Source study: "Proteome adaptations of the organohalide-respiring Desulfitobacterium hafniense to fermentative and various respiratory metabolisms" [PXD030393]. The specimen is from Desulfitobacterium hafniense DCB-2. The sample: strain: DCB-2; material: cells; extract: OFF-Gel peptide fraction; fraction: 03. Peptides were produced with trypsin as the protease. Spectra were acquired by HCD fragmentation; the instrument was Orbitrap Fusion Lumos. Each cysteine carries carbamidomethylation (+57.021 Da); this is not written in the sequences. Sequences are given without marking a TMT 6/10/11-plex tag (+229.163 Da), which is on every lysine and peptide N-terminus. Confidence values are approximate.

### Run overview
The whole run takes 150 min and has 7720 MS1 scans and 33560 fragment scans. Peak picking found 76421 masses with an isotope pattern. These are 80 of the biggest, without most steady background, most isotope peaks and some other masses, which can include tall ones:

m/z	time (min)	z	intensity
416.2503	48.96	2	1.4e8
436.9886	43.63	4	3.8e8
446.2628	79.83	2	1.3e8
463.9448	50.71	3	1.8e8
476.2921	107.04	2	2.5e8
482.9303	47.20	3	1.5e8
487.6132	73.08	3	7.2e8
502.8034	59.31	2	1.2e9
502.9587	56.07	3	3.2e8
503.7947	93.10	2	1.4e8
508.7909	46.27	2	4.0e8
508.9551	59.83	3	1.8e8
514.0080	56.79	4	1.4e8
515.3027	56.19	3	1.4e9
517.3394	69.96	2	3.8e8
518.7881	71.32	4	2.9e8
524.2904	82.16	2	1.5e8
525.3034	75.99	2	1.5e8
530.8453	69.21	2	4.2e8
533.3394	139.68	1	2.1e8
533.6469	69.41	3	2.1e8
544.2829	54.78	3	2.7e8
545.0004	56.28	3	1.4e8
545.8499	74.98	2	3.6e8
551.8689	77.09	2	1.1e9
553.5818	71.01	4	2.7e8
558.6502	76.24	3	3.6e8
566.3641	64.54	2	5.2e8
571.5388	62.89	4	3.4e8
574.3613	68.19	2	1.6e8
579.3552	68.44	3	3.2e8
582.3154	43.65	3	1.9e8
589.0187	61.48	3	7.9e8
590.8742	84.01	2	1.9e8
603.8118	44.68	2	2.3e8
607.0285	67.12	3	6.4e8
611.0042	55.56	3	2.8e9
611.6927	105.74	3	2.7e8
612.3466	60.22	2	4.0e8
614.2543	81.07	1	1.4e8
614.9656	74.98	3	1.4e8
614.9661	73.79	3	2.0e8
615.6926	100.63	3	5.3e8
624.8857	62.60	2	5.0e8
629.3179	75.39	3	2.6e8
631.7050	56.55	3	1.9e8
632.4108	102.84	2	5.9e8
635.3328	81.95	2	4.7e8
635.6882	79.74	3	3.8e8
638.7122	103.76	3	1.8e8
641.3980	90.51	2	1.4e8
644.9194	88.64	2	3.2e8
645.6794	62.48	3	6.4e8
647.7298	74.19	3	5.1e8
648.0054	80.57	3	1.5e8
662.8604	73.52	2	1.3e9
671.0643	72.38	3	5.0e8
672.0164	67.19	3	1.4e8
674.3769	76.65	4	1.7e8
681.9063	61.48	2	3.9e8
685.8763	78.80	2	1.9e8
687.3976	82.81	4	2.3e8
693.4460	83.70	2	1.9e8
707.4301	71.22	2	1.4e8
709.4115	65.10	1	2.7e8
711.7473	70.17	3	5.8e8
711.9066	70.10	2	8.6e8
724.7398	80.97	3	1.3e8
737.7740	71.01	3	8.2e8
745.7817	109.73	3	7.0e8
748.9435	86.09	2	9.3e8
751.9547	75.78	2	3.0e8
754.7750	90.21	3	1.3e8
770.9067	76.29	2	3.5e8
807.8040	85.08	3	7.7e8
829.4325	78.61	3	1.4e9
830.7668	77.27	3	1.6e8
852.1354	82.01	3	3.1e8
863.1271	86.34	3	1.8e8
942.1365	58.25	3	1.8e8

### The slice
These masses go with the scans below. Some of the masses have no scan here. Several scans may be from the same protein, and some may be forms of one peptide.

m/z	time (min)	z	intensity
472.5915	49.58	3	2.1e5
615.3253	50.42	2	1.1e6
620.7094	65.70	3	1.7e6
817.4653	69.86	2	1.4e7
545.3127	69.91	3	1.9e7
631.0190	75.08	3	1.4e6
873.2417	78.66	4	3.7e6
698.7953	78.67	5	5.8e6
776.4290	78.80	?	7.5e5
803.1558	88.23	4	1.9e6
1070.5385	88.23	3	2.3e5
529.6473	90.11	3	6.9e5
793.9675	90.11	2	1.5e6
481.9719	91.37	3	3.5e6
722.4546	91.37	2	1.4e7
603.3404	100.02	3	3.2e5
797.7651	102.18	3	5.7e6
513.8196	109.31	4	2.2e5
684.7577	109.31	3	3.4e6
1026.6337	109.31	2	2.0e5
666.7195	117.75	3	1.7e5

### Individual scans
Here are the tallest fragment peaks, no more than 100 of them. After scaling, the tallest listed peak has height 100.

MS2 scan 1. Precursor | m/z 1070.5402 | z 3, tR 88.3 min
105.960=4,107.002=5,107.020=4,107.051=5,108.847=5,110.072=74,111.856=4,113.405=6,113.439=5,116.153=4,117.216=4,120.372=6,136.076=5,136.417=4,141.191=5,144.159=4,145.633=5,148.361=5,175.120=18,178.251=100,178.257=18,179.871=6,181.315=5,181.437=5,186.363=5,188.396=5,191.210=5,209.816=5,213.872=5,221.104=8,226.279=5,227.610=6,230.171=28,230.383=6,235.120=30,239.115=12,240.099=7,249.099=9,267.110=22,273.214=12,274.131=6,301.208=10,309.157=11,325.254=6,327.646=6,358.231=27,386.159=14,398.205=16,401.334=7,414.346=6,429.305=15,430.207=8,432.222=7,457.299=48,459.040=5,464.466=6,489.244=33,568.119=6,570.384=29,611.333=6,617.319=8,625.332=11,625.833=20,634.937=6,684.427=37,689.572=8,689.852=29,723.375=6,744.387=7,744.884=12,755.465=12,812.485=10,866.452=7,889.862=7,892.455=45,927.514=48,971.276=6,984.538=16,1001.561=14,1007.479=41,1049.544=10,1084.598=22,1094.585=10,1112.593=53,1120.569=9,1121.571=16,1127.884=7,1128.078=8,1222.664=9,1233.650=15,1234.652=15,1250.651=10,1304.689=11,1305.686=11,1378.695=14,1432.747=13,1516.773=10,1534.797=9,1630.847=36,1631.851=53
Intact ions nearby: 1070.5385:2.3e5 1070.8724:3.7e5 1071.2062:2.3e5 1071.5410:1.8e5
Match: AGVINAGDGQHEHPTQALLDLYTM(ox)QER
Estimated probability: 99%
Peak labels: imm H at 110.072, y14-CH4SO iso1 at 1631.851, b10 at 1112.593, b8 at 927.514, b3 at 457.299, y7-CH4SO at 892.455, y8-CH4SO at 1007.479, b5 at 684.427, y14-CH4SO at 1630.847, b4 at 570.384, b12++ at 689.852, tag ion at 230.171, b2 at 358.231, a10 at 1084.598, y1 at 175.120, int PTQA at 398.205, b9 at 984.538, y10-CH4SO iso1 at 1234.652, a3 at 429.305, y10-CH4SO at 1233.650, b12 at 1378.695, y12-CH4SO at 1432.747, b6 at 755.465, a1 at 273.214, y11-CH4SO iso1 at 1305.686, y11-CH4SO at 1304.689, b11++ at 625.332, b10-H2O at 1094.585, b1 at 301.208, b7 at 812.485, y9-CH4SO at 1120.569, y3 at 432.222, imm Y at 136.076

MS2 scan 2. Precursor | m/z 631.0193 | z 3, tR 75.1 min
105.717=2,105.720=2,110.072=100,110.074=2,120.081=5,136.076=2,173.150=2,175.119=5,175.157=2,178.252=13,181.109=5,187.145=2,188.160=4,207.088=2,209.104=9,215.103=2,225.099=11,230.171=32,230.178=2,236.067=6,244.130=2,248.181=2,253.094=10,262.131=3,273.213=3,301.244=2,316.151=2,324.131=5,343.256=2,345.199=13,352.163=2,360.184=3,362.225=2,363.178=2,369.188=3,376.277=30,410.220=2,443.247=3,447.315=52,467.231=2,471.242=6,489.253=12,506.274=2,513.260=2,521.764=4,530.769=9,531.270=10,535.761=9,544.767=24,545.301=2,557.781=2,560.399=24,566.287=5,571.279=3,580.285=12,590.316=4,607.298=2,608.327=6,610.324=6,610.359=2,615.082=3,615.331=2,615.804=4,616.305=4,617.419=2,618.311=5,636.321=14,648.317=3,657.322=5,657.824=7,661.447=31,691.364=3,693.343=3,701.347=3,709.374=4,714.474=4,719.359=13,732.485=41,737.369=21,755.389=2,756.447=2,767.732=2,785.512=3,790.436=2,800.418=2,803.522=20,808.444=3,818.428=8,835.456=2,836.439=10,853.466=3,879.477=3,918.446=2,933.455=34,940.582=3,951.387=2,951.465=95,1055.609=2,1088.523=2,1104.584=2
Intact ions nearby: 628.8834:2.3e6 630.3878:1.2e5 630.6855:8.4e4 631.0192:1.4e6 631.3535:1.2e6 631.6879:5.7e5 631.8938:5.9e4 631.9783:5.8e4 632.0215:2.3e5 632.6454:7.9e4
Match: no confident match

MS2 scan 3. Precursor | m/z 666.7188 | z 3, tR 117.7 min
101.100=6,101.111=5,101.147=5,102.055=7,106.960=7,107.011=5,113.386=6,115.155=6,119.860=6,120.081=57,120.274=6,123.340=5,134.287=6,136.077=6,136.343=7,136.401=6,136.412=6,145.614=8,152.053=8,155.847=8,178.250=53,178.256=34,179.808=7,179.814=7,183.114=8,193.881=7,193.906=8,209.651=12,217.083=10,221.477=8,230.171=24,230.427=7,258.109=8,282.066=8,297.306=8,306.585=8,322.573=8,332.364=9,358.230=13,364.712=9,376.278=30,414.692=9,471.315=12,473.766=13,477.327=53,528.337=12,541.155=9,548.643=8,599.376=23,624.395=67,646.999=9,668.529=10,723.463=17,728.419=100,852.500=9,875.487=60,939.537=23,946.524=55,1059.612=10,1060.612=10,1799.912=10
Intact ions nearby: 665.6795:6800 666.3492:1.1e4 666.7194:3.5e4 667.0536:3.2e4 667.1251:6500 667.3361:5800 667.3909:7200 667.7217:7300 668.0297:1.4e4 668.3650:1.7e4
Match: QLGAEFALSEVFTK
Estimated probability: 99%
Peak labels: b5 at 728.419, y3 at 624.395, b6 at 875.487, imm F at 120.081, b7 at 946.524, y2 at 477.327, y1 at 376.278, tag ion at 230.171, y6 at 939.537, b4 at 599.376, y4 at 723.463, b1 at 358.230, b2 at 471.315, b3 at 528.337, int SE at 217.083, b8 iso1 at 1060.612, b8 at 1059.612, y5 at 852.500, int GAE at 258.109, imm E at 102.055

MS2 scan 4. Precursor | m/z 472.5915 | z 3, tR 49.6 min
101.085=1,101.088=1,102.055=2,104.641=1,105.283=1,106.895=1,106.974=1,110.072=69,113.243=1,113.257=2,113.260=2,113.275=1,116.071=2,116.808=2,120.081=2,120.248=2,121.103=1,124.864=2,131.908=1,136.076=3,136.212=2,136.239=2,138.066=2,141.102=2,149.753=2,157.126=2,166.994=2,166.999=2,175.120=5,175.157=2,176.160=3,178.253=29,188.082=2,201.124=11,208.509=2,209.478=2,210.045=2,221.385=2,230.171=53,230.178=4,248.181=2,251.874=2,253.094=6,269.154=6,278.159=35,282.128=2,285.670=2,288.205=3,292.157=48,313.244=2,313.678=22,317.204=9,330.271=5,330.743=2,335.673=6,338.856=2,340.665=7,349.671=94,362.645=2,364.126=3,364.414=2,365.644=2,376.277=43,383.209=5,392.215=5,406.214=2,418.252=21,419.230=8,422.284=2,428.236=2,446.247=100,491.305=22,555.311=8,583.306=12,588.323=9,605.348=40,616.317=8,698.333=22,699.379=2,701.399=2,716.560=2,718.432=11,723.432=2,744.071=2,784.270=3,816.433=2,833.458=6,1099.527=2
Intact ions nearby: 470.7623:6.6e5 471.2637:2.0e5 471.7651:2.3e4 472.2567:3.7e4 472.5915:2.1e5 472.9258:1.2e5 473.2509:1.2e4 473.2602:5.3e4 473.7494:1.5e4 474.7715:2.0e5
Match: SEHDLNDK
Estimated probability: 99%
Peak labels: b2 at 446.247, b4++ at 349.671, imm H at 110.072, tag ion at 230.171, b3++ at 292.157, y1 at 376.277, y3 at 605.348, y2 at 491.305, b4 at 698.333, a2 at 418.252, b3 at 583.306, y4 at 718.432, y3-NH3 at 588.323, b1 at 317.204, a3 at 555.311, b4-H2O++ at 340.665, int HD at 253.094, y5 at 833.458, b5++ at 406.214, y4-NH3 at 701.399, y5-NH3 at 816.433, b2-H2O at 428.236, imm E at 102.055

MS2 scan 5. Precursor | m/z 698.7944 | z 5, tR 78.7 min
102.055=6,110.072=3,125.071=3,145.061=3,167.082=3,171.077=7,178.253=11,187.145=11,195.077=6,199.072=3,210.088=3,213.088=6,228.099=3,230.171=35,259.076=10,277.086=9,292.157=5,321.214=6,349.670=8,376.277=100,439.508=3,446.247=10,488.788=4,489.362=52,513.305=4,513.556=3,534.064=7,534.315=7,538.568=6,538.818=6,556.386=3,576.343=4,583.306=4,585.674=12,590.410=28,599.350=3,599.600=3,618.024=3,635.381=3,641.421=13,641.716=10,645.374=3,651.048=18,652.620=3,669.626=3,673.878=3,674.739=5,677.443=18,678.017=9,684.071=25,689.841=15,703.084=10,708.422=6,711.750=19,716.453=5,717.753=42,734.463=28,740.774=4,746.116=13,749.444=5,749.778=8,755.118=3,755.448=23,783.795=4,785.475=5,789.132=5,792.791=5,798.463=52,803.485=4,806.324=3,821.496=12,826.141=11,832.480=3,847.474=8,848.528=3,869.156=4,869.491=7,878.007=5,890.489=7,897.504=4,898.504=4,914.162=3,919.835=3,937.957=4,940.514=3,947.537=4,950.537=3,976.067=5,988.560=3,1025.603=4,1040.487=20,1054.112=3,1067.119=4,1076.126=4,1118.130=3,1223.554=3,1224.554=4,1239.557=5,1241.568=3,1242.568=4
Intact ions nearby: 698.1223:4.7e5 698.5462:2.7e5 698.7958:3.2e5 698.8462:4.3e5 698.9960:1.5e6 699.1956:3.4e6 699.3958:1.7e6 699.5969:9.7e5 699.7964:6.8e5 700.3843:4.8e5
Against scan 4, this peptide measures about 2074.18 Da heavier. Recurring here: that scan's b2, b3, b3++, b4++ and y1.
Match: SEHDLNDKKPVVTIEM(ox)ESGSTIK
Estimated probability: 99%
Peak labels: y1 at 376.277, y2 at 489.362, b15+++ at 798.463, b13+++ at 717.753, tag ion at 230.171, y5 at 734.463, y3 at 590.410, b12+++ at 684.071, b14+++ at 755.448, b7 at 1040.487, y4 at 677.443, b11+++ at 651.048, b9+++ at 585.674, y6 at 821.496, b2 at 446.247, int EM(ox)-H2O at 259.076, int EM(ox) at 277.086, b4++ at 349.670, b16+++ at 847.474, b17+++ at 890.489, b9-NH3++ at 869.491, imm E at 102.055, y5-H2O at 716.453, b9++ at 878.007, b11++ at 976.067, b3++ at 292.157, y6-H2O at 803.485, b13++ at 1076.126, b3 at 583.306, b12++ at 1025.603, b13-H2O++ at 1067.119, imm H at 110.072, b10+++ at 618.024, int SG at 145.061, y7 at 950.537

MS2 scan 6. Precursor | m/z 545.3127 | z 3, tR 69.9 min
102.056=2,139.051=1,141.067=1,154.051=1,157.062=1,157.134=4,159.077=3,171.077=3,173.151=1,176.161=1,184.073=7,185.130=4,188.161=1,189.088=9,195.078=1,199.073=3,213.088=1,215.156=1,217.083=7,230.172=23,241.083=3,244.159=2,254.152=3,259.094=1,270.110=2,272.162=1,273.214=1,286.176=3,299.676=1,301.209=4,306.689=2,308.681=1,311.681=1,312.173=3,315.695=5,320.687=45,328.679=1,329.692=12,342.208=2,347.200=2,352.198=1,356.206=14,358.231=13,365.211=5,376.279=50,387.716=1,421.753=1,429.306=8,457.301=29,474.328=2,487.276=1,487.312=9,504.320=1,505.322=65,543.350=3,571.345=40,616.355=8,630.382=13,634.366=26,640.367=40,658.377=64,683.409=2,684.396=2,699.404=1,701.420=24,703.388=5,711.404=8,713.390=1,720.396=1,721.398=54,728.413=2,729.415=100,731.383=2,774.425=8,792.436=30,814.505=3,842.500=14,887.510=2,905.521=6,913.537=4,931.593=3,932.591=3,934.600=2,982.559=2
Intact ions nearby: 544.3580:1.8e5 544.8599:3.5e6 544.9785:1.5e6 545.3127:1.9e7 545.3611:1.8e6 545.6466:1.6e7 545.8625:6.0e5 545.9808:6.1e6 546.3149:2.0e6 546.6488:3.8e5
Match: AGVNSALASEEK
Estimated probability: 99%
Peak labels: b6 at 729.415, y2 at 505.322, b5 at 658.377, y4 at 721.398, y1 at 376.279, b5-H2O at 640.367, b4 at 571.345, y5 at 792.436, b3 at 457.301, y3 at 634.366, a6 at 701.420, tag ion at 230.172, b7 at 842.500, a5 at 630.382, b2 at 358.231, int SE-CO at 189.088, y2-H2O at 487.312, b6-H2O at 711.404, y3-H2O at 616.355, a3 at 429.306, y5-H2O at 774.425, int SE at 217.083, y6 at 905.521, y4-H2O at 703.388, int AL-CO at 157.134, b1 at 301.209, b8 at 913.537, int AL at 185.130, int SE-H2O at 199.073, a7 at 814.505, int SA at 159.077, int EE-H2O at 241.083, a4 at 543.350, int SAL-H2O at 254.152, imm E at 102.056, y2-H2O++ at 244.159, y6-H2O at 887.510, b9-H2O at 982.559, int SAL at 272.162, int SA-H2O at 141.067, a1 at 273.214, y4-H2O++ at 352.198, y3-H2O++ at 308.681, y5-H2O++ at 387.716, int EE at 259.094

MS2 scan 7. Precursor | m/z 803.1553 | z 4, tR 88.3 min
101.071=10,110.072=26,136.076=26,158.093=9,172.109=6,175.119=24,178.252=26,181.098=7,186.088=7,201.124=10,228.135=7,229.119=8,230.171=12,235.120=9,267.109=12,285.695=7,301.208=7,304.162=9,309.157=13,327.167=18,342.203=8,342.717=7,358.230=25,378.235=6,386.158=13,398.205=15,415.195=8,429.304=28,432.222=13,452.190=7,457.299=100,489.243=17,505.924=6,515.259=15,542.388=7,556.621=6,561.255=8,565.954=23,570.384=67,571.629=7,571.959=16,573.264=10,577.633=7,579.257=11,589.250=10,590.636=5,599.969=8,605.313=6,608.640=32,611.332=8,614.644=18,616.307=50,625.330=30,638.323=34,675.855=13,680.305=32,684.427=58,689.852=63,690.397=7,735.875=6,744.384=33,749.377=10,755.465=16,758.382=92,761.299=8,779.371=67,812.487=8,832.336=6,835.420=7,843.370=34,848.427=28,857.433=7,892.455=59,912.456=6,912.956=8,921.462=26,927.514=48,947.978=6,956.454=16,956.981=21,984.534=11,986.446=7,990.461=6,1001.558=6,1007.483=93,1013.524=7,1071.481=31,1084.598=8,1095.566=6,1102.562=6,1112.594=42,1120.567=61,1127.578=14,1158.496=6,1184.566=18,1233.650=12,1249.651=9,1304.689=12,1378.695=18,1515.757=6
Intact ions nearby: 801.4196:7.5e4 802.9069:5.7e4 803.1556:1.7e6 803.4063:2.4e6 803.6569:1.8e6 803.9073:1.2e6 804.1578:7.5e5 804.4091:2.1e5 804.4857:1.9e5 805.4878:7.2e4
Same neutral mass as scan 1, at another charge and at about the same time. Recurring here: that scan's b8, b9, b10, b11++, b12, b12++, y1 and y3.
Match: AGVINAGDGQHEHPTQALLDLYTM(ox)QER
Estimated probability: 99%
Peak labels: b3 at 457.299, y8-CH4SO at 1007.483, b13++ at 758.382, y6-CH4SO at 779.371, b4 at 570.384, b12++ at 689.852, y9-CH4SO at 1120.567, y7-CH4SO at 892.455, b5 at 684.427, y5-CH4SO at 616.307, b8 at 927.514, b10 at 1112.594, b17+++ at 638.323, y6 at 843.370, y5 at 680.305, y8 at 1071.481, b11++ at 625.330, b15-H2O++ at 848.427, a3 at 429.304, imm H at 110.072, imm Y at 136.076, b16++ at 921.462, b2 at 358.230, y1 at 175.119, b17++ at 956.981, y9 at 1184.566, b16+++ at 614.644, b12 at 1378.695, int PTQ at 327.167, b15+++ at 571.959, b6 at 755.465, y7 at 956.454, y4-CH4SO at 515.259, int PTQA at 398.205, b20++ at 1127.578, y3 at 432.222, int PTQ-H2O at 309.157, int HE at 267.109, tag ion at 230.171, y11-CH4SO at 1304.689, y10-CH4SO at 1233.650, b9 at 984.534, y4 at 579.257, int LD-CO at 201.124, imm Q at 101.071, b13-H2O++ at 749.377, y1-NH3 at 158.093, b11 at 1249.651, int HP at 235.120, y2 at 304.162, y3-NH3 at 415.195, a10 at 1084.598, int LLD at 342.203, b7 at 812.487, int LD at 229.119, b16-NH3++ at 912.956, b18++ at 1013.524, b15++ at 857.433, int IN at 228.135, int NA at 186.088, b1 at 301.208, a4 at 542.388, int GQHE at 452.190, b13 at 1515.757, b13+++ at 505.924, b16-H2O++ at 912.456, b10-NH3 at 1095.566, b17-H2O++ at 947.978

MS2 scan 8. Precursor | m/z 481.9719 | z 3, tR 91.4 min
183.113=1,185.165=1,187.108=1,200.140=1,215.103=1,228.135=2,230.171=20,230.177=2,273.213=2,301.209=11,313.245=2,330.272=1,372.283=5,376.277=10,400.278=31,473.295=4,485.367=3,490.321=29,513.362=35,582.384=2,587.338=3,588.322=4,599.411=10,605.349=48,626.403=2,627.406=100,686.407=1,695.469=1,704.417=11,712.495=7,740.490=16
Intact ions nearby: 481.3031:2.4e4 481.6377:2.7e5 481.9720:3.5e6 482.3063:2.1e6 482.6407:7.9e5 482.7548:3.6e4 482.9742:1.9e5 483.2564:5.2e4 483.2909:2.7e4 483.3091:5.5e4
Match: AVLNIVDNK
Estimated probability: 99%
Peak labels: b4 at 627.406, y3 at 605.349, b3 at 513.362, b2 at 400.278, y2 at 490.321, tag ion at 230.171, b5 at 740.490, y4 at 704.417, b1 at 301.209, y1 at 376.277, a4 at 599.411, a5 at 712.495, a2 at 372.283, y3-NH3 at 588.322, y2-NH3 at 473.295, y3-H2O at 587.338, a3 at 485.367, a1 at 273.213, int LN at 228.135, int VD at 215.103, y4-H2O at 686.407, int VD-CO at 187.108, int LN-CO at 200.140

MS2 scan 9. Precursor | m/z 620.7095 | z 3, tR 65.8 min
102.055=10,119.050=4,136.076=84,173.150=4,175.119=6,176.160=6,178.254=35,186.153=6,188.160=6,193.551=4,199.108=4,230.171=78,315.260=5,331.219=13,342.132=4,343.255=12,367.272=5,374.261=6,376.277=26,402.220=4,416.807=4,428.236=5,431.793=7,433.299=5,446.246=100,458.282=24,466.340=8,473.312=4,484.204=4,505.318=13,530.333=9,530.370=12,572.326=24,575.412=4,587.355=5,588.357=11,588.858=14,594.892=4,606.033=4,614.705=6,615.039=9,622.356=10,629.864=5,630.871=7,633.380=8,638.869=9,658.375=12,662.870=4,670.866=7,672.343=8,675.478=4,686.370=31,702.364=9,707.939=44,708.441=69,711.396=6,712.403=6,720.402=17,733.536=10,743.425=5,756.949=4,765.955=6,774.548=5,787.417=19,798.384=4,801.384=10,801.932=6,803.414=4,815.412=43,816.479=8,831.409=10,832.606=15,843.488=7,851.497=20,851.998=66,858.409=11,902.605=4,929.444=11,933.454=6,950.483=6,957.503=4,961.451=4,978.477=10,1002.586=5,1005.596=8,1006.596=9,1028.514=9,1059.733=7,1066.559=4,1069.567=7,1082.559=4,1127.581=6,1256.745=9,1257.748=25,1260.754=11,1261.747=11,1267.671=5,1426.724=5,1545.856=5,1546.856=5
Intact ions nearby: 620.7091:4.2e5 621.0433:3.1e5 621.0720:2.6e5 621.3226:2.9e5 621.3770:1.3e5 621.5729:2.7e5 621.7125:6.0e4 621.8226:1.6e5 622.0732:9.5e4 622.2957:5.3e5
Match: TDPEEGAVVKK
Estimated probability: 99%
Peak labels: b2 at 446.246, tag ion at 230.171, y9++ iso1 at 708.441, y9++ at 707.939, y1 at 376.277, y3 at 832.606, b1 at 331.219, y6++ at 530.370, b6 at 858.409, b7 at 929.444, imm E at 102.055, b5 at 801.384, y2 at 733.536, precursor-NH3+++ at 615.039, b8 at 1028.514, y4++ at 466.340, b4 at 672.343, y6 at 1059.733, b9 at 1127.581, precursor-H2O+++ at 614.705, y2++ at 367.272, b2-H2O at 428.236, y3++ at 416.807, y7++ at 594.892, int PEEGA at 484.204, int DPE at 342.132

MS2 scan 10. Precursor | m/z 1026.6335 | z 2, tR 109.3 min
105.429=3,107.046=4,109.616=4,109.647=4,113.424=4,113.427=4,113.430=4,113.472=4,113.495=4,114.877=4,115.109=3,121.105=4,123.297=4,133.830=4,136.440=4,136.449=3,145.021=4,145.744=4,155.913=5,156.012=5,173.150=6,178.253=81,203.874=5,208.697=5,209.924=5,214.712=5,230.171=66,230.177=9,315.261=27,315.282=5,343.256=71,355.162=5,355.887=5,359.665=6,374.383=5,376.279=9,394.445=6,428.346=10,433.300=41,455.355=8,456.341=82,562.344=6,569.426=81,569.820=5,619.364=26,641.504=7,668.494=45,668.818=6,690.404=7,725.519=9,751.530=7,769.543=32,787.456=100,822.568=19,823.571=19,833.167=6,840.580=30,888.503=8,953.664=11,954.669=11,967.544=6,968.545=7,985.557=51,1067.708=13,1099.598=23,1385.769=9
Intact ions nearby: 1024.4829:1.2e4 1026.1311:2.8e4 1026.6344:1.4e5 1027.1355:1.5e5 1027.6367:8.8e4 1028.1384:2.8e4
Match: LILVTAINPTPAGEGK
Estimated probability: 99%
Peak labels: y6 at 787.456, b2 at 456.341, b3 at 569.426, b1 at 343.256, tag ion at 230.171, y8 at 985.557, b4 at 668.494, y2 at 433.300, b5 at 769.543, b6 at 840.580, a1 at 315.261, y4 at 619.364, y9 at 1099.598, b6-H2O iso1 at 823.571, b6-H2O at 822.568, b8 at 1067.708, b7 iso1 at 954.669, b7 at 953.664, a2 at 428.346, y1 at 376.279, y7 at 888.503, y8-H2O iso1 at 968.545, b5-H2O at 751.530, y5 at 690.404, y8-H2O at 967.544, y3 at 562.344, int PAGE at 355.162

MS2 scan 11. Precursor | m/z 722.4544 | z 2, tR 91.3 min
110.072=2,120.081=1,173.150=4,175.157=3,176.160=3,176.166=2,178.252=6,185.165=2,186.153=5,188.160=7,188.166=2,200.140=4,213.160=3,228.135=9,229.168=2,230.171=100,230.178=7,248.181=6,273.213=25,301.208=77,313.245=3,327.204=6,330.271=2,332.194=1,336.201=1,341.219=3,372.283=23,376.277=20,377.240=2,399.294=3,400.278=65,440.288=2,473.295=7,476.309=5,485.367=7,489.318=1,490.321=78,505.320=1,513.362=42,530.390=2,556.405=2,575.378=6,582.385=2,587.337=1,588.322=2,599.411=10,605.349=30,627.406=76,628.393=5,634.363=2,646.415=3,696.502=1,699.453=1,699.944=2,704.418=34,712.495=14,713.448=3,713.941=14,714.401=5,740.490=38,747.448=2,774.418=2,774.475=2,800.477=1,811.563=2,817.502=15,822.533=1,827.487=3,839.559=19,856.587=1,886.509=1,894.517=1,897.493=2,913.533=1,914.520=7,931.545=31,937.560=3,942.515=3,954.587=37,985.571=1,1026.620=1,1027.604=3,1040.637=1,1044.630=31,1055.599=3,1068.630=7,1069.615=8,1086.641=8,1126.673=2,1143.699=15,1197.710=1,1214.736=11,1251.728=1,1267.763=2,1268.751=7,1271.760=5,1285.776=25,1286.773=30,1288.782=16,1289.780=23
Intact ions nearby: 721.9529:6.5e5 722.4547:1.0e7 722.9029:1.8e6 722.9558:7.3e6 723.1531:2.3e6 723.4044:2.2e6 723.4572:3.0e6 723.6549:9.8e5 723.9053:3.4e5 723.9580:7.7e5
The same neutral mass as scan 8, at another charge and at about the same time. Recurring here: that scan's b2, b3, b4, b5, y1, y2, y3 and y4.
Match: AVLNIVDNK
Estimated probability: 99%
Peak labels: tag ion at 230.171, y2 at 490.321, b1 at 301.208, b4 at 627.406, b2 at 400.278, b3 at 513.362, b5 at 740.490, b7 at 954.587, y4 at 704.418, y6 at 931.545, y7 at 1044.630, y3 at 605.349, a1 at 273.213, a2 at 372.283, y1 at 376.277, b6 at 839.559, y5 at 817.502, y8 at 1143.699, a5 at 712.495, precursor-NH3++ at 713.941, a4 at 599.411, int LN at 228.135, a3 at 485.367, y2-NH3 at 473.295, b8 at 1068.630, y6-NH3 at 914.520, int VLN at 327.204, int LN-CO at 200.140, precursor-H2O++ at 713.448, y7-NH3 at 1027.604, b7-NH3 at 937.560, int LNI at 341.219, int VL at 213.160, y3-NH3 at 588.322, int VLNI at 440.288, y8-NH3 at 1126.673, int VL-CO at 185.165, a6 at 811.563, b6-NH3 at 822.533, y5-NH3 at 800.477, y6-H2O at 913.533, y3-H2O at 587.337, a8 at 1040.637, y7-H2O at 1026.620

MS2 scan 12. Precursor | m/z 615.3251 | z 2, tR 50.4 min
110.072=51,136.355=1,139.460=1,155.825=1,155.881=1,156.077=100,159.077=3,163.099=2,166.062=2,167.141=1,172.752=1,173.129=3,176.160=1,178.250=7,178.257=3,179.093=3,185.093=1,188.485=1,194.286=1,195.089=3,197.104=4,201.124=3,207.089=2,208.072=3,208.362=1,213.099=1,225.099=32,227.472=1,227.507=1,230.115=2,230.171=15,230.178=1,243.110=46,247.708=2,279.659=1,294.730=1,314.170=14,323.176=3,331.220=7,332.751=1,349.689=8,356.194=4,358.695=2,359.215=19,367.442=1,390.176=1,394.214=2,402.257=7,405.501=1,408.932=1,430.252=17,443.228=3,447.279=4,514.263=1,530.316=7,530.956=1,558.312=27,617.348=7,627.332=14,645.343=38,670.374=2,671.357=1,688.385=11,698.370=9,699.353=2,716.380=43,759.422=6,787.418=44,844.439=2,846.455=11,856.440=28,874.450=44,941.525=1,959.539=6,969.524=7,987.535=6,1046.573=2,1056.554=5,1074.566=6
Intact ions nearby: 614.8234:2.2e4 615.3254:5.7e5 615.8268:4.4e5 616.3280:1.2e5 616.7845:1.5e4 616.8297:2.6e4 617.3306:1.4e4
Match: EAQSAASLSH
Estimated probability: 99%
Peak labels: y1 at 156.077, imm H at 110.072, y2 at 243.110, b7 at 874.450, b6 at 787.418, b5 at 716.380, b4 at 645.343, y2-H2O at 225.099, b7-H2O at 856.440, b3 at 558.312, b1 at 359.215, b2 at 430.252, tag ion at 230.171, b4-H2O at 627.332, a5 at 688.385, a7 at 846.455, b5-H2O at 698.370, b8-H2O at 969.524, a3 at 530.316, a1 at 331.220, a2 at 402.257, a4 at 617.348, a6 at 759.422, b8 at 987.535, b9 at 1074.566, a8 at 959.539, b9-H2O at 1056.554, y3 at 356.194, int SL-CO at 173.129, int SL at 201.124, y4 at 443.228, int SA at 159.077, a9 at 1046.573, int SAA at 230.115, b5-NH3 at 699.353, y5 at 514.263

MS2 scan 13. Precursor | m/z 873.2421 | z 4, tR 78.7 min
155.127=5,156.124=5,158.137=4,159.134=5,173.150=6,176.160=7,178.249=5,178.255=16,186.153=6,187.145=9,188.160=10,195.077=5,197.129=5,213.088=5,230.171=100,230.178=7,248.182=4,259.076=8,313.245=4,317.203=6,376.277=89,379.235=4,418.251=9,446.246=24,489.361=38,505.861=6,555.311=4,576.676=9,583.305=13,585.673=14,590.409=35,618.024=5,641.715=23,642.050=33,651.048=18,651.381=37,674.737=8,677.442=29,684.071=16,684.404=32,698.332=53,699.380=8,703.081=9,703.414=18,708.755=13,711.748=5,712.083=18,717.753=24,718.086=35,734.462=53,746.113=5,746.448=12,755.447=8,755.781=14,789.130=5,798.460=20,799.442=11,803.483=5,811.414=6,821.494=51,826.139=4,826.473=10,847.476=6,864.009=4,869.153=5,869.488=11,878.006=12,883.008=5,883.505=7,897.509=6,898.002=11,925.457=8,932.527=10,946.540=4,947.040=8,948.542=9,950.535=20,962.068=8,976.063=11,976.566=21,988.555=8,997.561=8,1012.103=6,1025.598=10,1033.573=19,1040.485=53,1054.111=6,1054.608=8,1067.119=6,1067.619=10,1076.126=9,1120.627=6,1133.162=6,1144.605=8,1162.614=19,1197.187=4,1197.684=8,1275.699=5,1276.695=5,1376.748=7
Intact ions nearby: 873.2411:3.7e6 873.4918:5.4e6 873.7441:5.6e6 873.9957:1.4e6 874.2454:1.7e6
Same neutral mass as scan 5, at another charge and at about the same time. Recurring here: that scan's b16+++, y1, y2, y3, y4, y5, y6 and y7.
Match: SEHDLNDKKPVVTIEM(ox)ESGSTIK
Estimated probability: 99%
Peak labels: tag ion at 230.171, y1 at 376.277, b7 at 1040.485, y5 at 734.462, b4 at 698.332, y6 at 821.494, y2 at 489.361, b11+++ iso1 at 651.381, b13+++ iso1 at 718.086, y3 at 590.409, b12+++ iso1 at 684.404, y4 at 677.442, b13+++ at 717.753, b2 at 446.246, b11++ iso1 at 976.566, b15+++ at 798.460, y7 at 950.535, y9-CH4SO at 1162.614, y8-CH4SO at 1033.573, b11+++ at 651.048, b12+++ at 684.071, b14+++ iso1 at 755.781, b9+++ at 585.673, b3 at 583.305, b9++ at 878.006, b11++ at 976.063, b9-NH3++ at 869.488, b12++ at 1025.598, b13-NH3++ at 1067.619, y7-H2O at 932.527, a2 at 418.251, b13++ at 1076.126, b6 at 925.457, b15++ iso1 at 1197.684, b14+++ at 755.447, b8++ at 699.380, y11-CH4SO at 1376.748, b1 at 317.203, b16+++ at 847.476, b5 at 811.414, b13-H2O++ at 1067.119, y10-CH4SO iso1 at 1276.695, int PV at 197.129, b10+++ at 618.024, y10-CH4SO at 1275.699, y6-H2O at 803.483, a3 at 555.311, b15++ at 1197.187

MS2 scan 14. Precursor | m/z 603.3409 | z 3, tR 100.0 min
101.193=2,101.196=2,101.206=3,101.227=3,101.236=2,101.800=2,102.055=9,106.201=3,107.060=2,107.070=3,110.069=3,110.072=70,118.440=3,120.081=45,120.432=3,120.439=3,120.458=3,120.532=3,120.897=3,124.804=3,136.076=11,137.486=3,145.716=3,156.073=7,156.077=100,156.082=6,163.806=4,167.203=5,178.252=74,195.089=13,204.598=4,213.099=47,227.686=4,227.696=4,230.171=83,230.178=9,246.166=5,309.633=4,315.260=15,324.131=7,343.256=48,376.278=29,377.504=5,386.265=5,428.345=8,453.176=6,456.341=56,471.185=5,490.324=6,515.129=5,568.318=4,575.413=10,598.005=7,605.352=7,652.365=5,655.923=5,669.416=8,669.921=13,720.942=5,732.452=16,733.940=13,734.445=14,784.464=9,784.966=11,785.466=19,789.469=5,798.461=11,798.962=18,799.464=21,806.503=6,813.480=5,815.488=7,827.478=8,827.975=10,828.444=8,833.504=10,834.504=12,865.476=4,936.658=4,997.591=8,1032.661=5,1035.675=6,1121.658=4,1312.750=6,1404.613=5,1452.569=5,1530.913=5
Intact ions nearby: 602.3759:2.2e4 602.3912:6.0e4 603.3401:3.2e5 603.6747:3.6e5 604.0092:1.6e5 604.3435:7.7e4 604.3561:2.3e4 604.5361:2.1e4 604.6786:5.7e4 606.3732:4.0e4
Match: LLFETFKEEGH
Estimated probability: 99%
Peak labels: y1 at 156.077, tag ion at 230.171, imm H at 110.072, b2 at 456.341, b1 at 343.256, y2 at 213.099, imm F at 120.081, b9++ iso2 at 799.464, b9++ iso1 at 798.962, b4 at 732.452, a1 at 315.260, b8++ iso1 at 734.445, b8++ at 733.940, b7++ iso1 at 669.921, y2-H2O at 195.089, b9++ at 798.461, b5 at 833.504, a3 at 575.413, imm E at 102.055, b7++ at 669.416, a2 at 428.345, y5 at 828.444, b5-H2O at 815.488, y3-H2O at 324.131, y4-H2O at 453.176, y4 at 471.185

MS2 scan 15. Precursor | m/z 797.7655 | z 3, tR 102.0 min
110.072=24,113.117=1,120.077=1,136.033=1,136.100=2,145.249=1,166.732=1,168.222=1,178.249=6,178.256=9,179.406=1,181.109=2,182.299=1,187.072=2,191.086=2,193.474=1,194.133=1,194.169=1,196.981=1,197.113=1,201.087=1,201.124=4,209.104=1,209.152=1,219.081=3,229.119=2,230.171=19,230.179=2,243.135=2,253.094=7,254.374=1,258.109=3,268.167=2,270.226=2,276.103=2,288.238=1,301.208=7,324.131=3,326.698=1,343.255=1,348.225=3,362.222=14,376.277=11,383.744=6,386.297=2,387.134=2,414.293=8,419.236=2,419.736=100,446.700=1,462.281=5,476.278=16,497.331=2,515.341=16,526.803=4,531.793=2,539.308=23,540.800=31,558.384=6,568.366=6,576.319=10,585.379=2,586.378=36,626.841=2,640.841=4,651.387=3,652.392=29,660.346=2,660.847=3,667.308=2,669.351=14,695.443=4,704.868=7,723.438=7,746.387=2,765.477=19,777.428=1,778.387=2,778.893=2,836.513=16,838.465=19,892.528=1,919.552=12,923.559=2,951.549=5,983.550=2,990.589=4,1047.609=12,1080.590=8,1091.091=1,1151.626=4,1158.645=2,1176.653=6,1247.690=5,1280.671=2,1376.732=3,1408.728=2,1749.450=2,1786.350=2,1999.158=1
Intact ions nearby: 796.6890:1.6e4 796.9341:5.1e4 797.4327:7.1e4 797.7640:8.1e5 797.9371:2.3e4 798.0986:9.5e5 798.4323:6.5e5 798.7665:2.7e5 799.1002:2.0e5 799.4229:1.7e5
Match: AITAHDLEAEGAM(ox)ALLM(diox)K
Estimated probability: 90%
Peak labels: b6++ at 419.736, b4 at 586.378, b8++ at 540.800, y3 at 652.392, imm H at 110.072, y2 at 539.308, y4 at 765.477, tag ion at 230.171, b6 at 838.465, b3 at 515.341, y5 at 836.513, b7++ at 476.278, b5++ at 362.222, b11++ at 669.351, y8-CH4SO at 1047.609, y6-CH4SO at 919.552, y1 at 376.277, b9++ at 576.319, b2 at 414.293, b8 at 1080.590, int HD at 253.094, b1 at 301.208, b12++ at 704.868, b5 at 723.438, y9-CH4SO at 1176.653, b4-H2O at 568.366, a4 at 558.384, y10-CH4SO at 1247.690, b7 at 951.549, y7-CH4SO at 990.589, b10++ at 640.841, a5 at 695.443, b9 at 1151.626, int DL-CO at 201.124, y11-CH4SO at 1376.732, int AEG at 258.109, int AHD at 324.131, int AM(ox) at 219.081, b13++ iso1 at 778.893, a2 at 386.297, int AH-CO at 181.109, b10 at 1280.671, y6 at 983.550, b13++ at 778.387, int GAM(ox) at 276.103, int LE at 243.135, b11-H2O++ at 660.346, a7 at 923.559, b3-H2O at 497.331, int EG at 187.072, int DL at 229.119, int AM(ox)-CO at 191.086, b12 at 1408.728, b8-H2O++ at 531.793, int AH at 209.104, y3++ at 326.698, int EA at 201.087

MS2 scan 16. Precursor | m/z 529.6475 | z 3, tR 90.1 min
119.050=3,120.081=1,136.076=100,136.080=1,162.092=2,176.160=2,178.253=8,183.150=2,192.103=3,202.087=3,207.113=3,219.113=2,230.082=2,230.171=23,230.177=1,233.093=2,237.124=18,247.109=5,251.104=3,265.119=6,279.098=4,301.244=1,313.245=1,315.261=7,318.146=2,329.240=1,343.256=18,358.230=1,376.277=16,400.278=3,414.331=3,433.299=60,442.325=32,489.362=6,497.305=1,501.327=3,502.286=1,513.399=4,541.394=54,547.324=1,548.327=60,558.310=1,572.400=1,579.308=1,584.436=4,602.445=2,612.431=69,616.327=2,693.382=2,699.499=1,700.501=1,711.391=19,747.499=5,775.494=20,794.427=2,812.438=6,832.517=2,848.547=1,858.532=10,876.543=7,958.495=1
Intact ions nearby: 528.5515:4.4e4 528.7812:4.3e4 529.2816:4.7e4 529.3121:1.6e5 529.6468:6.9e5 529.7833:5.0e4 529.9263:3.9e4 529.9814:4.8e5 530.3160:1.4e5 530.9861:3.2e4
Match: IVVAYTYDGK
Estimated probability: 99%
Peak labels: imm Y at 136.076, b4 at 612.431, y3 at 548.327, y2 at 433.299, b3 at 541.394, b2 at 442.325, tag ion at 230.171, b5 at 775.494, y4 at 711.391, int YT-CO at 237.124, b1 at 343.256, y1 at 376.277, b6-H2O at 858.532, a1 at 315.261, b6 at 876.543, y5 at 812.438, int YT at 265.119, a5 at 747.499, int YT-H2O at 247.109, a4 at 584.436, a3 at 513.399, int YD at 279.098, int YD-CO at 251.104, a2 at 414.331, y4-H2O at 693.382, y5-H2O at 794.427, a6 at 848.547

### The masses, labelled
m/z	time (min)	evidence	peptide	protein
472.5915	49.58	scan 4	SEHDLNDK	Peptidyl-prolyl cis-trans isomerase (B8FYU7)
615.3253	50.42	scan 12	EAQSAASLSH	non-specific serine/threonine protein kinase (B8FS72)
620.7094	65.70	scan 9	TDPEEGAVVKK	non-specific serine/threonine protein kinase (B8FS72)
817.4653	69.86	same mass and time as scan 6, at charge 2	AGVNSALASEEK	non-specific serine/threonine protein kinase (B8FS72)
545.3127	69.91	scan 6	AGVNSALASEEK	non-specific serine/threonine protein kinase (B8FS72)
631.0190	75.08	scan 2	no label	-
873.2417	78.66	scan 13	SEHDLNDKKPVVTIEM(ox)ESGSTIK	Peptidyl-prolyl cis-trans isomerase (B8FYU7)
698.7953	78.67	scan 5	SEHDLNDKKPVVTIEM(ox)ESGSTIK	Peptidyl-prolyl cis-trans isomerase (B8FYU7)
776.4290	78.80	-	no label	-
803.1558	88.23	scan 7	AGVINAGDGQHEHPTQALLDLYTM(ox)QER	pyrB
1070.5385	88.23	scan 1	AGVINAGDGQHEHPTQALLDLYTM(ox)QER	pyrB
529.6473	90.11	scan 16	IVVAYTYDGK	fhs1
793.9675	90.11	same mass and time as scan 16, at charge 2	IVVAYTYDGK	fhs1
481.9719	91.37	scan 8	AVLNIVDNK	fhs1
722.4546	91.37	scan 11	AVLNIVDNK	fhs1
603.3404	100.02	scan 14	LLFETFKEEGH	Stage 0 sporulation protein A homolog (B8FZ84)
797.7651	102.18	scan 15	AITAHDLEAEGAM(ox)ALLM(diox)K	fhs1
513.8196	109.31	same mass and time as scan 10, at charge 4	LILVTAINPTPAGEGK	fhs1 (or a close relative)
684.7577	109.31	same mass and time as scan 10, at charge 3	LILVTAINPTPAGEGK	fhs1 (or a close relative)
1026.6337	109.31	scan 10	LILVTAINPTPAGEGK	fhs1 (or a close relative)
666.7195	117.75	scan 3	QLGAEFALSEVFTK	fhs1

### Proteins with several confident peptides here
- Scans 3, 8, 10, 11, 15 and 16: 5 peptides of Formate--tetrahydrofolate ligase 1 (fhs1, Q251P8). These scans cover residues 56-71, 222-249, 398-411 and 422-430 of its 556 residues. 1 of the peptides could also come from a close relative.
- Scans 4, 5 and 13: 2 peptides of Peptidyl-prolyl cis-trans isomerase (Dhaf_2997, B8FYU7). These scans cover residues 2-24 of its 169 residues.
- Scans 6, 9 and 12: 3 peptides of non-specific serine/threonine protein kinase (Dhaf_3844, B8FS72). These scans cover residues 57-66, 295-306 and 394-404 of its 579 residues.